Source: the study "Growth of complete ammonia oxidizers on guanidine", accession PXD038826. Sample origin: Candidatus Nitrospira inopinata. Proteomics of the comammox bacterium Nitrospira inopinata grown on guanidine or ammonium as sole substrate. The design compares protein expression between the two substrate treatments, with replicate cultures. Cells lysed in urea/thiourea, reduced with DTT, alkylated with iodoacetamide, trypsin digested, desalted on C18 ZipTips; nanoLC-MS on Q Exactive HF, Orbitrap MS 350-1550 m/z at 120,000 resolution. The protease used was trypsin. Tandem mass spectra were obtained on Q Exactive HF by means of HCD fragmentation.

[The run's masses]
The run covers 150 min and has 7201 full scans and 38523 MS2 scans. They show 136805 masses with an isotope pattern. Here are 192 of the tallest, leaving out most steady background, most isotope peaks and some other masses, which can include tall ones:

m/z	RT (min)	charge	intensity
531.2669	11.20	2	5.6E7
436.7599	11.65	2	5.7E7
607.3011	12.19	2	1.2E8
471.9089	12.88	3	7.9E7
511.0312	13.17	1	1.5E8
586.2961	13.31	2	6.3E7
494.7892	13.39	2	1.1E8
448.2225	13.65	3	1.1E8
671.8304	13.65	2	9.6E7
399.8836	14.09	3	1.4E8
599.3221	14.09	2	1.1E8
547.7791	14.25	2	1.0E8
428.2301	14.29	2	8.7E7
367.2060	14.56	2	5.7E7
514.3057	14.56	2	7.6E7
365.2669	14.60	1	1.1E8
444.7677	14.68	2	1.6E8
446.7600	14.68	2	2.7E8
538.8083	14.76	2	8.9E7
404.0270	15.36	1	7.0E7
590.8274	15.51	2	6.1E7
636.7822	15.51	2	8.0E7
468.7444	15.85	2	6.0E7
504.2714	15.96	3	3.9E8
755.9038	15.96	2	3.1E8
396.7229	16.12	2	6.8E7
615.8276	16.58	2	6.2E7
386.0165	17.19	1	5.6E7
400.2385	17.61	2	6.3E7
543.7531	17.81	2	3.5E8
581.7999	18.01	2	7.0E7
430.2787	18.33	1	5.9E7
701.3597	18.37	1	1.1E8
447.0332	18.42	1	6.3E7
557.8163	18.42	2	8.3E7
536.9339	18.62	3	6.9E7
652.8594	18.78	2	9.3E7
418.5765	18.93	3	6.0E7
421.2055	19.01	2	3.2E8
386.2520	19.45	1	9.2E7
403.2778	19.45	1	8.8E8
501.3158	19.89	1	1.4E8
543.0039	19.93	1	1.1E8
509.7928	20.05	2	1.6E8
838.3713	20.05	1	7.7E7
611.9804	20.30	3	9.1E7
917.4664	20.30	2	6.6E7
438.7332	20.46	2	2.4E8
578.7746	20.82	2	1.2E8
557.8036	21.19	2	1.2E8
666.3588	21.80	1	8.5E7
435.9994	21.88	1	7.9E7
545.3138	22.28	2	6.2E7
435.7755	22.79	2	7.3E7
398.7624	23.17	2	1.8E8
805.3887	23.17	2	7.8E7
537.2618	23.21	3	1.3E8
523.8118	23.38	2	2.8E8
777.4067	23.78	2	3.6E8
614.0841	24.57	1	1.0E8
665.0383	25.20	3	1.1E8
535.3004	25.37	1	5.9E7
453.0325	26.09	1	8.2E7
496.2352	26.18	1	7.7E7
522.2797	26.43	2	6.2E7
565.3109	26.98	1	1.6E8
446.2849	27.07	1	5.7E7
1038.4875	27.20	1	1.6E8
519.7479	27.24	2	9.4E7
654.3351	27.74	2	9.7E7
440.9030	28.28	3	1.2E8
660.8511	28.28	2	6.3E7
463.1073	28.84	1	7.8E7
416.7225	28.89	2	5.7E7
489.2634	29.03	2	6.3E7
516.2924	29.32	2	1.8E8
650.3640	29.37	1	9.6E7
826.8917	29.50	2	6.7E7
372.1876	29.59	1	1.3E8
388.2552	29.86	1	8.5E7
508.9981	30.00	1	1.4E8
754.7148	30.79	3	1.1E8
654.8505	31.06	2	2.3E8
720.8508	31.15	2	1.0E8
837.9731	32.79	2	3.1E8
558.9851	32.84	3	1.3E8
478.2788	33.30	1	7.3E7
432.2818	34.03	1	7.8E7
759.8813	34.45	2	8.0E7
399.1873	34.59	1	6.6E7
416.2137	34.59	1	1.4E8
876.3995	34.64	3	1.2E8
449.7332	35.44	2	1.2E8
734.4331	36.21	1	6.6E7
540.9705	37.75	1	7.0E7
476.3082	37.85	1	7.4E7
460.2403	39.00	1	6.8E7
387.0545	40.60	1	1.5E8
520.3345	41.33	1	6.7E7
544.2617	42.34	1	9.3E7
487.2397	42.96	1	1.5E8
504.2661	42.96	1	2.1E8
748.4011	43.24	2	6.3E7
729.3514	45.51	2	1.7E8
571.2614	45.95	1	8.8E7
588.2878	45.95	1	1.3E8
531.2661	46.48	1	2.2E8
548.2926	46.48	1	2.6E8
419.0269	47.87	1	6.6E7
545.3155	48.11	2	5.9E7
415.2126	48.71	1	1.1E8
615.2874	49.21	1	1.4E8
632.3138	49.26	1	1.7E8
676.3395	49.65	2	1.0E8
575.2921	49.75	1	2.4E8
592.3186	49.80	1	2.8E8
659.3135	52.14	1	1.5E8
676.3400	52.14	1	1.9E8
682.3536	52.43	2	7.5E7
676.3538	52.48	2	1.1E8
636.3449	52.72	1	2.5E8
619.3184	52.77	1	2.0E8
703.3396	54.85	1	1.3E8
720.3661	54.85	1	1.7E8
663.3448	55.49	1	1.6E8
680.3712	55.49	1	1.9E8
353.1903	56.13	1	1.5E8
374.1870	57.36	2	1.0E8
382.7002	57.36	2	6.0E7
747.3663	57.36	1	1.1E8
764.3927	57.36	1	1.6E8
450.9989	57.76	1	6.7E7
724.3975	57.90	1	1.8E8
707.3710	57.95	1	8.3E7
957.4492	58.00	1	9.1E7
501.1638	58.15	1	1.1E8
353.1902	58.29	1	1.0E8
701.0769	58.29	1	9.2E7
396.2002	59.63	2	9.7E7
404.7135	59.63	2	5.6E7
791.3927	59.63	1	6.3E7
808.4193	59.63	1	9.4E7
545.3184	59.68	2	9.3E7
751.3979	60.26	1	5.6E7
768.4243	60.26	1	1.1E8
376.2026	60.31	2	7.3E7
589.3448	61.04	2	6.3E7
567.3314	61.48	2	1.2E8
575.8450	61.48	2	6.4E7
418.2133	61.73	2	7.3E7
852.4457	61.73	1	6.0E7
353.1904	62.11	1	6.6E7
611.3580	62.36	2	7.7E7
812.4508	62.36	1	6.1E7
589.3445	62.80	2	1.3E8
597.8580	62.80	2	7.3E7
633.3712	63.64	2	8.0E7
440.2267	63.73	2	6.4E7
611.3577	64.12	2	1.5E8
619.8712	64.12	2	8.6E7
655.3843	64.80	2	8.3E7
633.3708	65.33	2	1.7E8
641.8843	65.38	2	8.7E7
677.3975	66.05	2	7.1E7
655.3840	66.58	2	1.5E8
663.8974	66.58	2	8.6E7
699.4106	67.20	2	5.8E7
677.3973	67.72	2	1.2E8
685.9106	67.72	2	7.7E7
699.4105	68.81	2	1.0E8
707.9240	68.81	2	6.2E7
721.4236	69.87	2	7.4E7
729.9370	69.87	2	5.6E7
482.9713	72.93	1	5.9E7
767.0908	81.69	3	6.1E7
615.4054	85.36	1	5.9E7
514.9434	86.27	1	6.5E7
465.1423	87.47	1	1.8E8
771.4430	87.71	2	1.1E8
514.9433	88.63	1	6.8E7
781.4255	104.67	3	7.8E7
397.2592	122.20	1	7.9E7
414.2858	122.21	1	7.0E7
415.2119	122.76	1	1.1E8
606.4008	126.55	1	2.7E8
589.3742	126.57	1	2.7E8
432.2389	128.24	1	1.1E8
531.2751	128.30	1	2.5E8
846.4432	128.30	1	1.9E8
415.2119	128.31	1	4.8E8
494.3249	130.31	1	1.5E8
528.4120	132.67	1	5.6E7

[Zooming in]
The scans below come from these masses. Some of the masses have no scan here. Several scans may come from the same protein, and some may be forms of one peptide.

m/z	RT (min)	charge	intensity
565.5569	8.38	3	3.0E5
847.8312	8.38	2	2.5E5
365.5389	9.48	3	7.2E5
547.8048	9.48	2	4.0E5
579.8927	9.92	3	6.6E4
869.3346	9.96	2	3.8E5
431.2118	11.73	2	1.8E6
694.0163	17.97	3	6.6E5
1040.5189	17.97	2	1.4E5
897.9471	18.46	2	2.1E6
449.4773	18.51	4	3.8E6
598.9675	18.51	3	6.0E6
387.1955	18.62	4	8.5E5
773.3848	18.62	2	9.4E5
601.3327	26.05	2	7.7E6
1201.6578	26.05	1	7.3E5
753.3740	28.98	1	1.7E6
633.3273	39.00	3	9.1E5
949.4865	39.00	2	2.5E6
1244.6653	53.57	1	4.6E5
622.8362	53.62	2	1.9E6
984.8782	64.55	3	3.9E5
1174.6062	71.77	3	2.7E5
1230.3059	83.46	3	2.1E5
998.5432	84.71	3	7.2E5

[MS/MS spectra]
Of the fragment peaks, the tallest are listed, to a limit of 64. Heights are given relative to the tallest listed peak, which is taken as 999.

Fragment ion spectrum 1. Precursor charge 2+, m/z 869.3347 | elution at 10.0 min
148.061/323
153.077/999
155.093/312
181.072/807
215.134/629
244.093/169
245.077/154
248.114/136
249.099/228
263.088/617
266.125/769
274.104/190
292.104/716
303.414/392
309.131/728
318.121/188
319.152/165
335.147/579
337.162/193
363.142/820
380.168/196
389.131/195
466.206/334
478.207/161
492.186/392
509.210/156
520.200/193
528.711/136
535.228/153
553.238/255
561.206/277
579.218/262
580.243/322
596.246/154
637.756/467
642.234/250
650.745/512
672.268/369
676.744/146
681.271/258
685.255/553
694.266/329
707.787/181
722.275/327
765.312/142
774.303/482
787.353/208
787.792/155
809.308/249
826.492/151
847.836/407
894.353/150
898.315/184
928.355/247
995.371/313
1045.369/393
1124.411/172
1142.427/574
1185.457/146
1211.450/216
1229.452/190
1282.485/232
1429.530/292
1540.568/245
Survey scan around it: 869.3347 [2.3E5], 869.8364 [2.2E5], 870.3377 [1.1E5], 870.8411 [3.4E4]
Leading candidate: [Carbamyl]-HQAESPHDQEDSADE (confidence 85%)
From: Putative Cytochrome c (Modular protein) (NITINOP_0633, A0A0S4KQZ8, Candidatus Nitrospira)
Identified fragments:
y1	148.061
y2	263.088
y9	1045.369
y10	1142.427
y11	1229.452
y13	1429.530
b1	181.072
b2	309.131
b3	380.168
b4	509.210
b5	596.246
y2-H2O	245.077
y10-H2O	1124.411
y11-H2O	1211.450
y14-NH3	1540.568
b2-NH3	292.104
b3-NH3	363.142
b4-NH3	492.186
b5-NH3	579.218
b8-NH3	928.355
b9-NH3++	528.711
b10-NH3	1185.457
b11-NH3++	650.745
b12-NH3++	694.266
a1	153.077
int. DQ	244.093
int. DSA	274.104
int. DSAD	389.131
int. PHDQ	478.207
int. PHDQED	722.275

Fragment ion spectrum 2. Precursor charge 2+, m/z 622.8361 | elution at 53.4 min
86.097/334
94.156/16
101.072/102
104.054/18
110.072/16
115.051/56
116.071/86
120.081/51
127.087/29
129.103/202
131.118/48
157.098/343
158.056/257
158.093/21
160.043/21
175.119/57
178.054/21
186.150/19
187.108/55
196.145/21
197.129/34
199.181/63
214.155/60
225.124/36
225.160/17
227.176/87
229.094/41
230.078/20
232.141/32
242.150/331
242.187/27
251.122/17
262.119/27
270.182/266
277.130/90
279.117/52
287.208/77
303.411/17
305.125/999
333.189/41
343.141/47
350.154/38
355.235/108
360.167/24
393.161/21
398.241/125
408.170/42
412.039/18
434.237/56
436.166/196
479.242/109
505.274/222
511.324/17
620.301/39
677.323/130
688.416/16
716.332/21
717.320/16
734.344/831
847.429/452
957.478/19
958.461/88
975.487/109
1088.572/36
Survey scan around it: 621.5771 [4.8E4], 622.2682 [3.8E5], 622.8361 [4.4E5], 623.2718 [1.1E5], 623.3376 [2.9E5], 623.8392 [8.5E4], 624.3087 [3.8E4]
Leading candidate: [Carbamyl]-LLQIGGDATTGR (confidence 90%)
From: CRISPR type III-B/RAMP module RAMP protein Cmr4 (NITINOP_1041, A0A0S4KRR3, Candidatus Nitrospira)
Identified fragments:
y1	175.119
y2	232.141
y3	333.189
y4	434.237
y5	505.274
y6	620.301
y7	677.323
y8	734.344
y9	847.429
y10	975.487
y11	1088.572
b1	157.098
b2	270.182
b3	398.241
b4	511.324
y1-NH3	158.093
y8-H2O	716.332
y8-NH3	717.320
y10-H2O	957.478
y10-NH3	958.461
y10-H2O++	479.242
a1	129.103
a2	242.187
int. GG	115.051
int. LQ-CO	214.155
int. GGD	230.078
int. LQ	242.150
int. LQI	355.235
imm(L/I)	86.097
imm(Q)	101.072

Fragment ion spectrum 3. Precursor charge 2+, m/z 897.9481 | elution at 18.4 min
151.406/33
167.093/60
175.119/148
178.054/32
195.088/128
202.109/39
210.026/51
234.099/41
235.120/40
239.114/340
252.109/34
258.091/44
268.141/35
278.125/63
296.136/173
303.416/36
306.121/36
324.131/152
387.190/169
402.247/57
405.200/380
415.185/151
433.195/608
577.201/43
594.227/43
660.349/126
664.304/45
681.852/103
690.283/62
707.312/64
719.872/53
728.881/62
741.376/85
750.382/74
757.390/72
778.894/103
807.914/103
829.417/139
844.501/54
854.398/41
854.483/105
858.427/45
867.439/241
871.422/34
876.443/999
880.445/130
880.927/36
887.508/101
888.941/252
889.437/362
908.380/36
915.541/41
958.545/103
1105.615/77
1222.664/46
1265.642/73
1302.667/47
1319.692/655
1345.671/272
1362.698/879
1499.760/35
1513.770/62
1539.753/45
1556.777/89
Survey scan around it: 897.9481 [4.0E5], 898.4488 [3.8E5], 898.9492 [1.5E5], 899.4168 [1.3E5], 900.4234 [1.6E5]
Leading candidate: HTGHPC[Carbamidomethyl]FAGSGIK[Carbamyl]GAVR (confidence 70%)
From: CRISPR type III-B/RAMP module RAMP protein Cmr4 (NITINOP_1041, A0A0S4KRR3, Candidatus Nitrospira), if the peptide is right
Identified fragments:
y1	175.119
y4	402.247
y9	887.508
y10	958.545
y11	1105.615
y12	1265.642
y13	1362.698
y13++	681.852
y14	1499.760
y14++	750.382
y15	1556.777
y15++	778.894
y16++	829.417
b2	239.114
b3	296.136
b4	433.195
b6	690.283
b8	908.380
y13-NH3	1345.671
y14-H2O++	741.376
y15-NH3	1539.753
b3-H2O	278.125
b4-H2O	415.185
a3	268.141
a4	405.200
p-H2O++	888.941
p-NH3++	889.437
int. GH-CO	167.093
int. GH	195.088
int. HP	235.120
int. PC[Carbamidomethyl]	258.091

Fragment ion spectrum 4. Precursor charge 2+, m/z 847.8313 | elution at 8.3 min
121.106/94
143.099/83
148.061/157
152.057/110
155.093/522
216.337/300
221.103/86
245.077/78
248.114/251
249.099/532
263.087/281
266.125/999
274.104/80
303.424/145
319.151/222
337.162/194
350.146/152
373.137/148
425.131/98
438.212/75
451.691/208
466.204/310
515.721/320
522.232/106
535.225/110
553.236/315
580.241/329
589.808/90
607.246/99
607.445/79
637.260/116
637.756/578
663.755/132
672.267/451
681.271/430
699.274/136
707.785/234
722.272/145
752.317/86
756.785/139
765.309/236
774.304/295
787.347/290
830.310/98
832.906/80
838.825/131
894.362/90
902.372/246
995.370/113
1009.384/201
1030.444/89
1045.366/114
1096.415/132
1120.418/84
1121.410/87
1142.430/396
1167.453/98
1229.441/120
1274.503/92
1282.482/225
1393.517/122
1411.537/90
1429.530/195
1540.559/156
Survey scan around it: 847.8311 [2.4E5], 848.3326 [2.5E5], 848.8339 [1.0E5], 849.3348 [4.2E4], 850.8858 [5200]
Relative to scan 1, the neutral mass is about 43.01 Da lighter. The peaks in common include scan 1's y1, y2, y9, y10 and y13. Shifted by that mass: that scan's b2 to 266.125, b3 to 337.162, b4 to 466.204, b5 to 553.236.
Leading candidate: HQAESPHDQEDSADE (confidence 99%)
From: Putative Cytochrome c (Modular protein) (NITINOP_0633, A0A0S4KQZ8, Candidatus Nitrospira)
Identified fragments:
y1	148.061
y2	263.087
y9	1045.366
y10	1142.430
y13	1429.530
b2	266.125
b3	337.162
b4	466.204
b5	553.236
b7	787.347
b8	902.372
b8++	451.691
b9++	515.721
b10++	580.241
b11	1274.503
b11++	637.756
b12++	681.271
b14++	774.304
y2-H2O	245.077
y14-NH3	1540.559
b2-H2O	248.114
b2-NH3	249.099
b3-H2O	319.151
b5-H2O	535.225
b12-H2O++	672.267
b13-H2O++	707.785
a4	438.212
p-H2O++	838.825
int. DSA	274.104
int. PHD	350.146
int. DQE	373.137
int. PHDQE	607.246
int. PHDQED	722.272

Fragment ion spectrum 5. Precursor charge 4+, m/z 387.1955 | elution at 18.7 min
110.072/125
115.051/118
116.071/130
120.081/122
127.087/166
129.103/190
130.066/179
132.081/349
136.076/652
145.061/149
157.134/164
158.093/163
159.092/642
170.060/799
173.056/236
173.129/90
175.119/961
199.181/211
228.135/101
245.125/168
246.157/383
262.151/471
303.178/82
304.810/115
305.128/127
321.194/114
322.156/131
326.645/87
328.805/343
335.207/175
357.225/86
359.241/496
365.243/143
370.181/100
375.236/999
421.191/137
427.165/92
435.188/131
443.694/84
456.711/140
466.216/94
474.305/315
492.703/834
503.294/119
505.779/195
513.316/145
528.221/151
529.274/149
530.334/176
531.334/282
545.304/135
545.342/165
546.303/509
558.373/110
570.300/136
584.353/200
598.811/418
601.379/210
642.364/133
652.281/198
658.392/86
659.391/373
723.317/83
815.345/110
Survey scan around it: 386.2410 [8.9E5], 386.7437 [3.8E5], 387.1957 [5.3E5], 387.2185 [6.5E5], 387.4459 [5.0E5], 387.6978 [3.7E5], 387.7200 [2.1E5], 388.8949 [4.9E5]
Leading candidate: WYGEGRHDAVLSR (confidence 99%)
From: 3-dehydroquinate synthase (aroB, A0A0S4KQN2, Candidatus Nitrospira)
Identified fragments:
y1	175.119
y2	262.151
y3	375.236
y4	474.305
y5	545.342
y9++	505.779
y10++	570.300
y11++	598.811
y1-NH3	158.093
y2-NH3	245.125
y3-H2O	357.225
y6-H2O	642.364
b7-NH3++	435.188
b8-NH3++	492.703
b9-NH3++	528.221
a2	322.156
int. GRHD	466.216
imm(H)	110.072
imm(Y)	136.076
imm(W)	159.092

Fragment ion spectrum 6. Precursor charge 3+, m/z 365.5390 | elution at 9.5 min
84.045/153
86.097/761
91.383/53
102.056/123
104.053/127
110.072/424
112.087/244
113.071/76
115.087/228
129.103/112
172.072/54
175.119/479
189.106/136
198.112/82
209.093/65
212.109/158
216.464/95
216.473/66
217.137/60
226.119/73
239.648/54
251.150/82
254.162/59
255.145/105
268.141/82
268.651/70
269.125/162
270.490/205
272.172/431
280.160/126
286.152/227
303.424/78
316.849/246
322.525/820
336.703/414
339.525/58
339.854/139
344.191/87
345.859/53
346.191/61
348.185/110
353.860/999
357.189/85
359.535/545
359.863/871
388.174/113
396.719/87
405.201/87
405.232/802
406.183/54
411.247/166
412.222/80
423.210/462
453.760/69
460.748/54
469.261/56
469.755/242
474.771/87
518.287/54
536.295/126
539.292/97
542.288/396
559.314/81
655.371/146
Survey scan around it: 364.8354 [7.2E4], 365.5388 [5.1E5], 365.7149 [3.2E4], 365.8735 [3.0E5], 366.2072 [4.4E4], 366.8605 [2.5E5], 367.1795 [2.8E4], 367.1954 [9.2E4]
Leading candidate: ERHLMRPR (confidence 98%)
From: Putative Cytochrome c (Modular protein) (NITINOP_0633, A0A0S4KQZ8, Candidatus Nitrospira)
Identified fragments:
y1	175.119
y2	272.172
y4	559.314
y4++	280.160
y5++	336.703
y6++	405.232
y6+++	270.490
y7+++	322.525
b2	286.152
b3	423.210
b3++	212.109
b4	536.295
b4++	268.651
b6++	412.222
b7++	460.748
y2-H2O	254.162
y2-NH3	255.145
y3-NH3	411.247
y4-NH3	542.288
y5-NH3	655.371
y6-NH3++	396.719
y7-NH3++	474.771
b2-H2O	268.141
b2-NH3	269.125
b3-H2O	405.201
b3-NH3	406.183
b4-H2O	518.287
a1	102.056
p-H2O+++	359.535
p-NH3+++	359.863
int. HL	251.150
imm(E-H2O)	84.045
imm(L/I)	86.097
imm(M)	104.053
imm(H)	110.072
imm(R-NH3)	112.087

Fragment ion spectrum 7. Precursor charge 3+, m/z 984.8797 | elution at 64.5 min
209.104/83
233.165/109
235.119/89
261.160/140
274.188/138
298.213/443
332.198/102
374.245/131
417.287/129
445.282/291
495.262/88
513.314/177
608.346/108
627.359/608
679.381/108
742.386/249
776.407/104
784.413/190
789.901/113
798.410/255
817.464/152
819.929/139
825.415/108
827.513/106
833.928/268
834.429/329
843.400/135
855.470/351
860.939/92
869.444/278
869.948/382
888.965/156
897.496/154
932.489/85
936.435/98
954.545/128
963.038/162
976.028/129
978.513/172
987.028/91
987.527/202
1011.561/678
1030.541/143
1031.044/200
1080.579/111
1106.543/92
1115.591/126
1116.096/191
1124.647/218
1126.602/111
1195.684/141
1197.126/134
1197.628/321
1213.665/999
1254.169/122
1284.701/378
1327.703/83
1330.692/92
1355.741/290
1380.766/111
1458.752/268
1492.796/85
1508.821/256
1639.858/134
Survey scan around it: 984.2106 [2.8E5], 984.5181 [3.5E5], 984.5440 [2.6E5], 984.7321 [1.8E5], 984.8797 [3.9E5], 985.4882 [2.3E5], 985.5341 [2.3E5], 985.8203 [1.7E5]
Leading candidate: AILFLYAVSPVHMGAGQAIGVIDNPIQR picked at isotope +2 (confidence 99%)
From: CRISPR type III-B/RAMP module RAMP protein Cmr4 (NITINOP_1041, A0A0S4KRR3, Candidatus Nitrospira)
Identified fragments:
y4	513.314
y5	627.359
y6	742.386
y7	855.470
y8	954.545
y9	1011.561
y10	1124.647
y11	1195.684
y13	1380.766
y15	1508.821
y16	1639.858
y17++	888.965
y19++	987.028
y20++	1030.541
y22++	1115.591
y23++	1197.126
b3	298.213
b4	445.282
b17-NH3++	869.948
a4	417.287
int. LF-CO	233.165
int. LF	261.160
int. ILF	374.245
int. FLYA	495.262
y19++ 13C	987.527
y20++ 13C	1031.044
y22++ 13C	1116.096
y23++ 13C	1197.628

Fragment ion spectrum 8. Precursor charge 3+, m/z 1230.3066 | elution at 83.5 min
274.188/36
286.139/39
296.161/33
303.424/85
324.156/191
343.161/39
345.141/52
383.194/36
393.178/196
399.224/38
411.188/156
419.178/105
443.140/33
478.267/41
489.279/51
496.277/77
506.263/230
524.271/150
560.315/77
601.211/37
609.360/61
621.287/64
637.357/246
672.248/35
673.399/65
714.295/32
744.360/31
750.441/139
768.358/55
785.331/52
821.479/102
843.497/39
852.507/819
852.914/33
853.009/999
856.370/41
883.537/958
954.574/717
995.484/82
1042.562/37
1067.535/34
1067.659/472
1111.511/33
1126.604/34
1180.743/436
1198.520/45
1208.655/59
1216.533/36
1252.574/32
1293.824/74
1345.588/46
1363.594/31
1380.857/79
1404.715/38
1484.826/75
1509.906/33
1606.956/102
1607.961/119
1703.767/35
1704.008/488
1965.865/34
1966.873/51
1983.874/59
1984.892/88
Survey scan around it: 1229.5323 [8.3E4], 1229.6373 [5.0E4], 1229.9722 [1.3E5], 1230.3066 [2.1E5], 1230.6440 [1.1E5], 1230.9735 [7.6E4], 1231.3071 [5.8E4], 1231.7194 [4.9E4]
Leading candidate: IDDETGTAADGGLFYTENLPPESILIAPILASQVR picked at isotope +2 (confidence 90%)
From: CRISPR type III-B/RAMP module RAMP protein Cmr4 (NITINOP_1041, A0A0S4KRR3, Candidatus Nitrospira)
Identified fragments:
y2	274.188
y4	489.279
y5	560.315
y6	673.399
y8	883.537
y9	954.574
y10	1067.659
y11	1180.743
y12	1293.824
y13	1380.857
y14	1509.906
y15	1606.956
y16	1704.008
y16++	852.507
b13	1216.533
b14	1363.594
b19	1983.874
y16-H2O++	843.497
b7-H2O	714.295
b8-H2O	785.331
b9-H2O	856.370
b13-H2O	1198.520
b14-H2O	1345.588
b19-H2O	1965.865
b19-NH3	1966.873
int. PPE	324.156
int. DGGL	343.161
int. TEN	345.141
int. PPES	411.188
int. PPESI	524.271
int. PPESIL	637.357
y16++ 13C	853.009
y15 13C	1607.961
b19 13C	1984.892

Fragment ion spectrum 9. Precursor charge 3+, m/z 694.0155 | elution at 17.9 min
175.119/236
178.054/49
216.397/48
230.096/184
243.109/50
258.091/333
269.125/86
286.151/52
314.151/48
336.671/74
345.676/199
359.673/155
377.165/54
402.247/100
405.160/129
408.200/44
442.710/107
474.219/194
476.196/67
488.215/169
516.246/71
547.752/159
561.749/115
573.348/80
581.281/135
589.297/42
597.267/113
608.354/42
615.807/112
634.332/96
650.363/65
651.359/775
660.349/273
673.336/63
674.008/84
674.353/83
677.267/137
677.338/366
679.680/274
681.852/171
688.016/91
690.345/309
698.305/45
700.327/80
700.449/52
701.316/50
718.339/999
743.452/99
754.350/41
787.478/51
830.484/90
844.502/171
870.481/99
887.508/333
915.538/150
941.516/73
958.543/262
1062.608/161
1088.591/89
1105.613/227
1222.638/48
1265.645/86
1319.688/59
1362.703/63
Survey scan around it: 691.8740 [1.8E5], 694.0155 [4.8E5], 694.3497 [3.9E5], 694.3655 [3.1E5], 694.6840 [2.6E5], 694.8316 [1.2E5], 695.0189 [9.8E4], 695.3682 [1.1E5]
Leading candidate: ERHTGHPC[Carbamidomethyl]FAGSGIK[Carbamyl]GAVR (confidence 90%)
From: CRISPR type III-B/RAMP module RAMP protein Cmr4 (NITINOP_1041, A0A0S4KRR3, Candidatus Nitrospira)
Identified fragments:
y1	175.119
y4	402.247
y5	573.348
y7	743.452
y8	830.484
y9	887.508
y10	958.543
y11	1105.613
y12	1265.645
y13	1362.703
y13++	681.852
b2	286.151
b5	581.281
b6	718.339
b6++	359.673
b7++	408.200
b8++	488.215
b9++	561.749
b10++	597.267
b14++	754.350
y9-NH3	870.481
y10-NH3	941.516
y11-NH3	1088.591
y13-NH3++	673.336
b2-NH3	269.125
b6-H2O	700.327
b6-NH3	701.316
a6	690.345
p-H2O+++	688.016
int. PC[Carbamidomethyl]-CO	230.096
int. PC[Carbamidomethyl]	258.091
int. PC[Carbamidomethyl]F	405.160
int. PC[Carbamidomethyl]FA	476.196

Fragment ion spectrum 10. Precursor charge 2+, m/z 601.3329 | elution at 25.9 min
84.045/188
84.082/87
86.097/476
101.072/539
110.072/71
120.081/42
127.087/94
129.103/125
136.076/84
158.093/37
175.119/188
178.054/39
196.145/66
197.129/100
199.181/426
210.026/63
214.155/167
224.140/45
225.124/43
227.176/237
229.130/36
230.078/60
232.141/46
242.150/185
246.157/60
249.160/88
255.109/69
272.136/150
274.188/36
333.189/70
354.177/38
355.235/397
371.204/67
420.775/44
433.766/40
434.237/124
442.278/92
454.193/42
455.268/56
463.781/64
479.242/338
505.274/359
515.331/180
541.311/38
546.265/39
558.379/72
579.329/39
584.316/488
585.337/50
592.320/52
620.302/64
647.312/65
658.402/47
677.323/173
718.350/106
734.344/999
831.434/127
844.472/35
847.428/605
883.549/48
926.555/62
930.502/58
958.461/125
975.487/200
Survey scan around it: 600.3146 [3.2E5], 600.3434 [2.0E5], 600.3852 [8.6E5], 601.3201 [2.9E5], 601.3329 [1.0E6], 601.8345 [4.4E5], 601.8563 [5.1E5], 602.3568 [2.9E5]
Compared with scan 2, this peptide measures about 43.01 Da lighter. Shared peaks include that scan's y3, y4, y5, y6, y7, y8, y9 and y10. Shifted by that mass: that scan's b2 to 227.176, b3 to 355.235.
Leading candidate: LLQIGGDATTGR (confidence 99%)
From: CRISPR type III-B/RAMP module RAMP protein Cmr4 (NITINOP_1041, A0A0S4KRR3, Candidatus Nitrospira)
Identified fragments:
y1	175.119
y2	232.141
y3	333.189
y4	434.237
y5	505.274
y6	620.302
y7	677.323
y8	734.344
y9	847.428
y10	975.487
b2	227.176
b3	355.235
y1-NH3	158.093
y10-NH3	958.461
y10-H2O++	479.242
a2	199.181
int. LQ-CO	214.155
int. GGD	230.078
int. LQ	242.150
imm(Q-NH3)	84.045
imm(L/I)	86.097
imm(Q)	101.072

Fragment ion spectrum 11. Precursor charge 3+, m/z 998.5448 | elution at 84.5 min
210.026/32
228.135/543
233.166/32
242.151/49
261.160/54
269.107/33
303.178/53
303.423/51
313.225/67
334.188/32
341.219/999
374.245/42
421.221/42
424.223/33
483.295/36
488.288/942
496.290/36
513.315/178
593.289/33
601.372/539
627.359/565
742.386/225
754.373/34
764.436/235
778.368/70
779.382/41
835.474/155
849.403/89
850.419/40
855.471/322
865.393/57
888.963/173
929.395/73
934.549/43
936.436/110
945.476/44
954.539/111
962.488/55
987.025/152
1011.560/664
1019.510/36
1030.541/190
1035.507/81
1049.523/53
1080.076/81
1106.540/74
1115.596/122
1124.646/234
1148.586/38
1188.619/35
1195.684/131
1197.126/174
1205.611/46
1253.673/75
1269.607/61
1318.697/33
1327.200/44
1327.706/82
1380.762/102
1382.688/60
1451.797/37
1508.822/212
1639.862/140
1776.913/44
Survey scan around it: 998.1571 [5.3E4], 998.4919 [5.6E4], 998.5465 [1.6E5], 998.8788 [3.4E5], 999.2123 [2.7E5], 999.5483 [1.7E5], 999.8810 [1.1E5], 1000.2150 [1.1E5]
Leading candidate: [Carbamyl]-AILFLYAVSPVHMGAGQAIGVIDNPIQR (confidence 90%)
From: CRISPR type III-B/RAMP module RAMP protein Cmr4 (NITINOP_1041, A0A0S4KRR3, Candidatus Nitrospira)
Identified fragments:
y2	303.178
y4	513.315
y5	627.359
y6	742.386
y7	855.471
y8	954.539
y9	1011.560
y10	1124.646
y11	1195.684
y13	1380.762
y14	1451.797
y15	1508.822
y16	1639.862
y17	1776.913
y17++	888.963
y19++	987.025
y20++	1030.541
y21++	1080.076
y22++	1115.596
y23++	1197.126
y24++	1253.673
y25++	1327.200
b2	228.135
b3	341.219
b4	488.288
b5	601.372
b6	764.436
b7	835.474
b8	934.549
y4-NH3	496.290
y23-NH3++	1188.619
y25-NH3++	1318.697
a3	313.225
int. LF-CO	233.166
int. IQ	242.151
int. LF	261.160
int. HM	269.107
int. PVH	334.188
int. ILF	374.245
int. SPVH	421.221
int. FLY	424.223
int. PVHMGA	593.289
y25++ 13C	1327.706

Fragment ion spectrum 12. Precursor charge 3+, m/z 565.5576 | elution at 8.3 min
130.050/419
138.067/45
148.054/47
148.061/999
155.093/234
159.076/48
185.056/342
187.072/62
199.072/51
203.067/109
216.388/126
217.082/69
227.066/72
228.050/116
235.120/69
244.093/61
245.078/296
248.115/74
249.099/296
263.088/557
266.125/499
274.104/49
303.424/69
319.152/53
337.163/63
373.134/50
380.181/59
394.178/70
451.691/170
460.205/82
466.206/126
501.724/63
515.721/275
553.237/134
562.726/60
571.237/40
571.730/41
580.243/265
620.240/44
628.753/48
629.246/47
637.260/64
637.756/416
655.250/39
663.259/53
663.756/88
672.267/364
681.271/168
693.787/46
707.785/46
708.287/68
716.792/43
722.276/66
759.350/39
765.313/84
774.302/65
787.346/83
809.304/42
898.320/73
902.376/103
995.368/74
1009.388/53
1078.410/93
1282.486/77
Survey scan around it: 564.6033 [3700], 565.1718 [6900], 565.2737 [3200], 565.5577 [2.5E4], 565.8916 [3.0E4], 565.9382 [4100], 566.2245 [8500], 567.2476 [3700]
Same neutral mass as scan 4, at another charge and at about the same time. Shared peaks include that scan's b8++, b9++, b10++, b11++, b12++, b14++, y1 and y2.
Leading candidate: HQAESPHDQEDSADE (confidence 99%)
From: Putative Cytochrome c (Modular protein) (NITINOP_0633, A0A0S4KQZ8, Candidatus Nitrospira)
Identified fragments:
y1	148.061
y2	263.088
b2	266.125
b3	337.163
b4	466.206
b5	553.237
b7	787.346
b7++	394.178
b8	902.376
b8++	451.691
b9++	515.721
b10++	580.243
b11++	637.756
b12++	681.271
b13++	716.792
b14++	774.302
y1-H2O	130.050
y2-H2O	245.078
b2-H2O	248.115
b2-NH3	249.099
b3-H2O	319.152
b10-H2O++	571.237
b10-NH3++	571.730
b11-H2O++	628.753
b11-NH3++	629.246
b12-H2O++	672.267
b13-H2O++	707.785
a7	759.350
int. SA	159.076
int. DS-H2O	185.056
int. AD	187.072
int. ES-H2O	199.072
int. DS	203.067
int. ES	217.082
int. PH	235.120
int. DQ	244.093
int. DSA	274.104
int. DQE	373.134
int. PHDQED	722.276
b13-H2O++ 13C	708.287

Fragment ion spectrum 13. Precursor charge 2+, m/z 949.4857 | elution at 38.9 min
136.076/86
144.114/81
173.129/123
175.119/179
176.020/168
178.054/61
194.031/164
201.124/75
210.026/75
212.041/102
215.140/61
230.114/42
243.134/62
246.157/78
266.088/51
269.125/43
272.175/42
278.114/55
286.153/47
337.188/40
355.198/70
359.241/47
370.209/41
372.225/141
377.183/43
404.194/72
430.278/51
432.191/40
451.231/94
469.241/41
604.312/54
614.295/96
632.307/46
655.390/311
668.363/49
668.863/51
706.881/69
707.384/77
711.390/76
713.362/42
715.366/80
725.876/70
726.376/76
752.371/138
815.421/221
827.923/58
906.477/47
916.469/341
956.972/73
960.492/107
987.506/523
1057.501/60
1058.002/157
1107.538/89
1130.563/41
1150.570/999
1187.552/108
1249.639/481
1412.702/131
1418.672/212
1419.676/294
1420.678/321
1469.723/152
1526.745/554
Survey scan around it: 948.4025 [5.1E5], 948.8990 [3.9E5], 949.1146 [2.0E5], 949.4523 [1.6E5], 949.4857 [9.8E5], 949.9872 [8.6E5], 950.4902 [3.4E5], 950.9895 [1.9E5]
Leading candidate: SLK[Carbamyl]GGYVYATC[Carbamidomethyl]PQALAR (confidence 80%); [Carbamyl]-SLKGGYVYATC[Carbamidomethyl]PQALAR (confidence 10%)
From: CRISPR type III-B/RAMP module RAMP protein Cmr4 (NITINOP_1041, A0A0S4KRR3, Candidatus Nitrospira)
Identified fragments (first sequence):
y1	175.119
y2	246.157
y3	359.241
y4	430.278
y6	655.390
y7	815.421
y8	916.469
y9	987.506
y10	1150.570
y11	1249.639
y12	1412.702
y13	1469.723
y14	1526.745
b2	201.124
b3	372.225
b3-NH3	355.198
b5-NH3	469.241
b6-NH3	632.307
a2	173.129
int. GGY	278.114
int. K[Carbamyl]GG	286.153
int. GGYV	377.183
imm(Y)	136.076

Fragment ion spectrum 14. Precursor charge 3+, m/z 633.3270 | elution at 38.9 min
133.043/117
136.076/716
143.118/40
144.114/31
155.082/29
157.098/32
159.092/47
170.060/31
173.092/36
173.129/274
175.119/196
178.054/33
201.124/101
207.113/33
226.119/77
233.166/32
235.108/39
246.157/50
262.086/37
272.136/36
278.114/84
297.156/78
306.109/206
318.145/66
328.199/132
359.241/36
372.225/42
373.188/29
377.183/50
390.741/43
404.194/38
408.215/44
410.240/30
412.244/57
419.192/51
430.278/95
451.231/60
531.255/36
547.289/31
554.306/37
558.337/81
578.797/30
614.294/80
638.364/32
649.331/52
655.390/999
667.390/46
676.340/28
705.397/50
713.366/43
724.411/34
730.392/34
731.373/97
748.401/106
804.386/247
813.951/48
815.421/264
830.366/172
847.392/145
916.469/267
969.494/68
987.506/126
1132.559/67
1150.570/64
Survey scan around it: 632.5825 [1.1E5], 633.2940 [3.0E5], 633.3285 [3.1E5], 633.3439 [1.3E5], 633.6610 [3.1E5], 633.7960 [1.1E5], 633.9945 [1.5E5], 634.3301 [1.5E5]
Leading candidate: SLK[Carbamyl]GGYVYATC[Carbamidomethyl]PQALAR (confidence 85%)
From: CRISPR type III-B/RAMP module RAMP protein Cmr4 (NITINOP_1041, A0A0S4KRR3, Candidatus Nitrospira)
Identified fragments:
y1	175.119
y2	246.157
y3	359.241
y4	430.278
y5	558.337
y6	655.390
y6++	328.199
y7	815.421
y7++	408.215
y8	916.469
y9	987.506
y10	1150.570
b2	201.124
b3	372.225
b6	649.331
b7	748.401
y6-NH3	638.364
y9-H2O	969.494
y10-H2O	1132.559
b7-H2O	730.392
b7-NH3	731.373
a2	173.129
int. AT-H2O	155.082
int. AT	173.092
int. YA-CO	207.113
int. PQ	226.119
int. YA	235.108
int. TC[Carbamidomethyl]	262.086
int. GGY	278.114
int. PQA	297.156
int. GGYV	377.183
int. PQAL	410.240
imm(C(cam))	133.043
imm(Y)	136.076

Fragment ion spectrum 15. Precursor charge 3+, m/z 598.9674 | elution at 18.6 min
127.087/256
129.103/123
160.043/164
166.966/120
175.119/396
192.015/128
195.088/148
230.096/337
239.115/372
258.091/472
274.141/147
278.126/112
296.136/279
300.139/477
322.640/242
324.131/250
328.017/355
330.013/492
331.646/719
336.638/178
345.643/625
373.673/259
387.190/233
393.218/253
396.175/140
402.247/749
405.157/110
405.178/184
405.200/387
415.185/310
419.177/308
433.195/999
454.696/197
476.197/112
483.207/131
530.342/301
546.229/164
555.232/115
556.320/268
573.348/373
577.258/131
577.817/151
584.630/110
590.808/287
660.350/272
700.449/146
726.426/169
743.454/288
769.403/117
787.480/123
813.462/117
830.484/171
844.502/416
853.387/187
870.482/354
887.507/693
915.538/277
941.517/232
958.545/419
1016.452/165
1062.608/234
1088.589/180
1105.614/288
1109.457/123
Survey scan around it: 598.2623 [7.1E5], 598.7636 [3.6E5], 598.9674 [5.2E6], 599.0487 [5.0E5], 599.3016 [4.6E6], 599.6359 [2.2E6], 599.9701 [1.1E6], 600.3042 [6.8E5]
Compared with scan 9, the neutral mass is about 285.14 Da lighter. Recurring here: scan 9's y1, y4, y5, y7, y8, y9, y10 and y11. Moved by the same mass, divided by the ion's charge: that scan's b5 to 296.136 (b3 here), b6 to 433.195 (b4 here), b8++ to 345.643 (b6++ here), b9++ to 419.177 (b7++ here), b10++ to 454.696 (b8++ here).
Leading candidate: HTGHPC[Carbamidomethyl]FAGSGIK[Carbamyl]GAVR (confidence 90%)
From: CRISPR type III-B/RAMP module RAMP protein Cmr4 (NITINOP_1041, A0A0S4KRR3, Candidatus Nitrospira)
Identified fragments:
y1	175.119
y4	402.247
y5	573.348
y7	743.454
y8	830.484
y9	887.507
y10	958.545
y11	1105.614
b2	239.115
b3	296.136
b4	433.195
b6++	345.643
b7++	419.177
b8++	454.696
b9++	483.207
b11	1109.457
b11++	555.232
y5-NH3	556.320
y7-NH3	726.426
y8-NH3	813.462
y9-NH3	870.482
y10-NH3	941.517
y11-NH3	1088.589
b3-H2O	278.126
b4-H2O	415.185
b6-H2O++	336.638
b11-H2O++	546.229
a4	405.200
int. GH	195.088
int. PC[Carbamidomethyl]-CO	230.096
int. PC[Carbamidomethyl]	258.091
int. PC[Carbamidomethyl]F	405.157
int. PC[Carbamidomethyl]FA	476.197

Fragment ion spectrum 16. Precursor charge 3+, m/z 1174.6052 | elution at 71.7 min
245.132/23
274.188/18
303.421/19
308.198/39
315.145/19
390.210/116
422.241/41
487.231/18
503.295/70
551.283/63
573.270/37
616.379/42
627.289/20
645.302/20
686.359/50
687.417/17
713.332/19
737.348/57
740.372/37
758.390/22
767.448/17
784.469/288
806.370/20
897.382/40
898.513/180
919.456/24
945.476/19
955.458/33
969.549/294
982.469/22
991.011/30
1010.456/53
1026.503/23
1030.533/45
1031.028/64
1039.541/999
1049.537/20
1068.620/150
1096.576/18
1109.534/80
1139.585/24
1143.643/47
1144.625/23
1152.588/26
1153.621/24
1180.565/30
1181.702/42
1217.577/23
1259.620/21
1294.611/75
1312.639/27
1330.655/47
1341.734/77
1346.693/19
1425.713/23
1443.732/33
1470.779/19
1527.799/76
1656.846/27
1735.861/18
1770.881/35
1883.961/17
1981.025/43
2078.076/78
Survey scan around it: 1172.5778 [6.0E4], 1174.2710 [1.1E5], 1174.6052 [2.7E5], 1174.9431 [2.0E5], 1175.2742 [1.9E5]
Leading candidate: LMEAAGISATWQALPPLNEGEC[Carbamidomethyl]LVANPALLSQR picked at isotope +1 (confidence 99%)
From: CRISPR type III-B/RAMP module RAMP protein Cmr4 (NITINOP_1041, A0A0S4KRR3, Candidatus Nitrospira)
Identified fragments:
y3	390.210
y4	503.295
y5	616.379
y6	687.417
y7	784.469
y8	898.513
y9	969.549
y10	1068.620
y11	1181.702
y12	1341.734
y13	1470.779
y14	1527.799
y15	1656.846
y16	1770.881
y17	1883.961
y18	1981.025
y18++	991.011
y19	2078.076
y19++	1039.541
b2	245.132
b6	573.270
b7	686.359
b10	945.476
b12	1259.620
b13	1330.655
b14	1443.732
y7-NH3	767.448
y19-H2O++	1030.533
y19-NH3++	1031.028
b13-H2O	1312.639
b14-H2O	1425.713
int. LPP	308.198
int. WQ	315.145
int. PPLN	422.241
int. ATWQ	487.231
int. PPLNE	551.283

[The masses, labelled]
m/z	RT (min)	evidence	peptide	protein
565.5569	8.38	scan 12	HQAESPHDQEDSADE	Putative Cytochrome c (Modular protein) (A0A0S4KQZ8)
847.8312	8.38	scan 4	HQAESPHDQEDSADE	Putative Cytochrome c (Modular protein) (A0A0S4KQZ8)
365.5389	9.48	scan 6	ERHLMRPR	Putative Cytochrome c (Modular protein) (A0A0S4KQZ8)
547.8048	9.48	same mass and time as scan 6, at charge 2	ERHLMRPR	Putative Cytochrome c (Modular protein) (A0A0S4KQZ8)
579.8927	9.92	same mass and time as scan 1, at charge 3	[Carbamyl]-HQAESPHDQEDSADE	Putative Cytochrome c (Modular protein) (A0A0S4KQZ8)
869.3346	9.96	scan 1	[Carbamyl]-HQAESPHDQEDSADE	Putative Cytochrome c (Modular protein) (A0A0S4KQZ8)
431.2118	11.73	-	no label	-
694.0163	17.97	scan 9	ERHTGHPC[Carbamidomethyl]FAGSGIK[Carbamyl]GAVR	CRISPR type III-B/RAMP module RAMP protein Cmr4 (A0A0S4KRR3)
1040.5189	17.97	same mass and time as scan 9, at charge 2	ERHTGHPC[Carbamidomethyl]FAGSGIK[Carbamyl]GAVR	CRISPR type III-B/RAMP module RAMP protein Cmr4 (A0A0S4KRR3)
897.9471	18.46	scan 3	HTGHPC[Carbamidomethyl]FAGSGIK[Carbamyl]GAVR (uncertain)	CRISPR type III-B/RAMP module RAMP protein Cmr4 (A0A0S4KRR3), if the peptide is right
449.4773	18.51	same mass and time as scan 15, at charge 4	HTGHPC[Carbamidomethyl]FAGSGIK[Carbamyl]GAVR	CRISPR type III-B/RAMP module RAMP protein Cmr4 (A0A0S4KRR3)
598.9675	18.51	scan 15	HTGHPC[Carbamidomethyl]FAGSGIK[Carbamyl]GAVR	CRISPR type III-B/RAMP module RAMP protein Cmr4 (A0A0S4KRR3)
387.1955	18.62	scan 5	WYGEGRHDAVLSR	aroB
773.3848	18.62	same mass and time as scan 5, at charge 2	WYGEGRHDAVLSR	aroB
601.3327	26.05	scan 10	LLQIGGDATTGR	CRISPR type III-B/RAMP module RAMP protein Cmr4 (A0A0S4KRR3)
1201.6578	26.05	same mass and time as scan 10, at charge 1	LLQIGGDATTGR	CRISPR type III-B/RAMP module RAMP protein Cmr4 (A0A0S4KRR3)
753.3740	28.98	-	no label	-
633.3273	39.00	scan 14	SLK[Carbamyl]GGYVYATC[Carbamidomethyl]PQALAR	CRISPR type III-B/RAMP module RAMP protein Cmr4 (A0A0S4KRR3)
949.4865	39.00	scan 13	SLK[Carbamyl]GGYVYATC[Carbamidomethyl]PQALAR (site uncertain)	CRISPR type III-B/RAMP module RAMP protein Cmr4 (A0A0S4KRR3)
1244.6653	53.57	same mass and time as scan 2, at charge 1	[Carbamyl]-LLQIGGDATTGR	CRISPR type III-B/RAMP module RAMP protein Cmr4 (A0A0S4KRR3)
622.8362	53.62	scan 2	[Carbamyl]-LLQIGGDATTGR	CRISPR type III-B/RAMP module RAMP protein Cmr4 (A0A0S4KRR3)
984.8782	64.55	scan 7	AILFLYAVSPVHMGAGQAIGVIDNPIQR picked at isotope +2	CRISPR type III-B/RAMP module RAMP protein Cmr4 (A0A0S4KRR3)
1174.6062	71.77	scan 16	LMEAAGISATWQALPPLNEGEC[Carbamidomethyl]LVANPALLSQR picked at isotope +1	CRISPR type III-B/RAMP module RAMP protein Cmr4 (A0A0S4KRR3)
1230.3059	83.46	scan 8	IDDETGTAADGGLFYTENLPPESILIAPILASQVR picked at isotope +2	CRISPR type III-B/RAMP module RAMP protein Cmr4 (A0A0S4KRR3)
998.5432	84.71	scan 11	[Carbamyl]-AILFLYAVSPVHMGAGQAIGVIDNPIQR	CRISPR type III-B/RAMP module RAMP protein Cmr4 (A0A0S4KRR3)

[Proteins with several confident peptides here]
- Scans 1, 4, 6 and 12: 2 peptides of Putative Cytochrome c (Modular protein) (NITINOP_0633, A0A0S4KQZ8, Candidatus Nitrospira). These scans cover residues 24-31 and 164-178 of its 178 residues.
- Scans 2, 7, 8, 9, 10, 11, 13, 14, 15 and 16: 7 peptides of CRISPR type III-B/RAMP module RAMP protein Cmr4 (NITINOP_1041, A0A0S4KRR3, Candidatus Nitrospira). These scans cover residues 6-52, 97-113, 117-149, 229-263 and 291-302 of its 322 residues. Scan 3 may belong here too.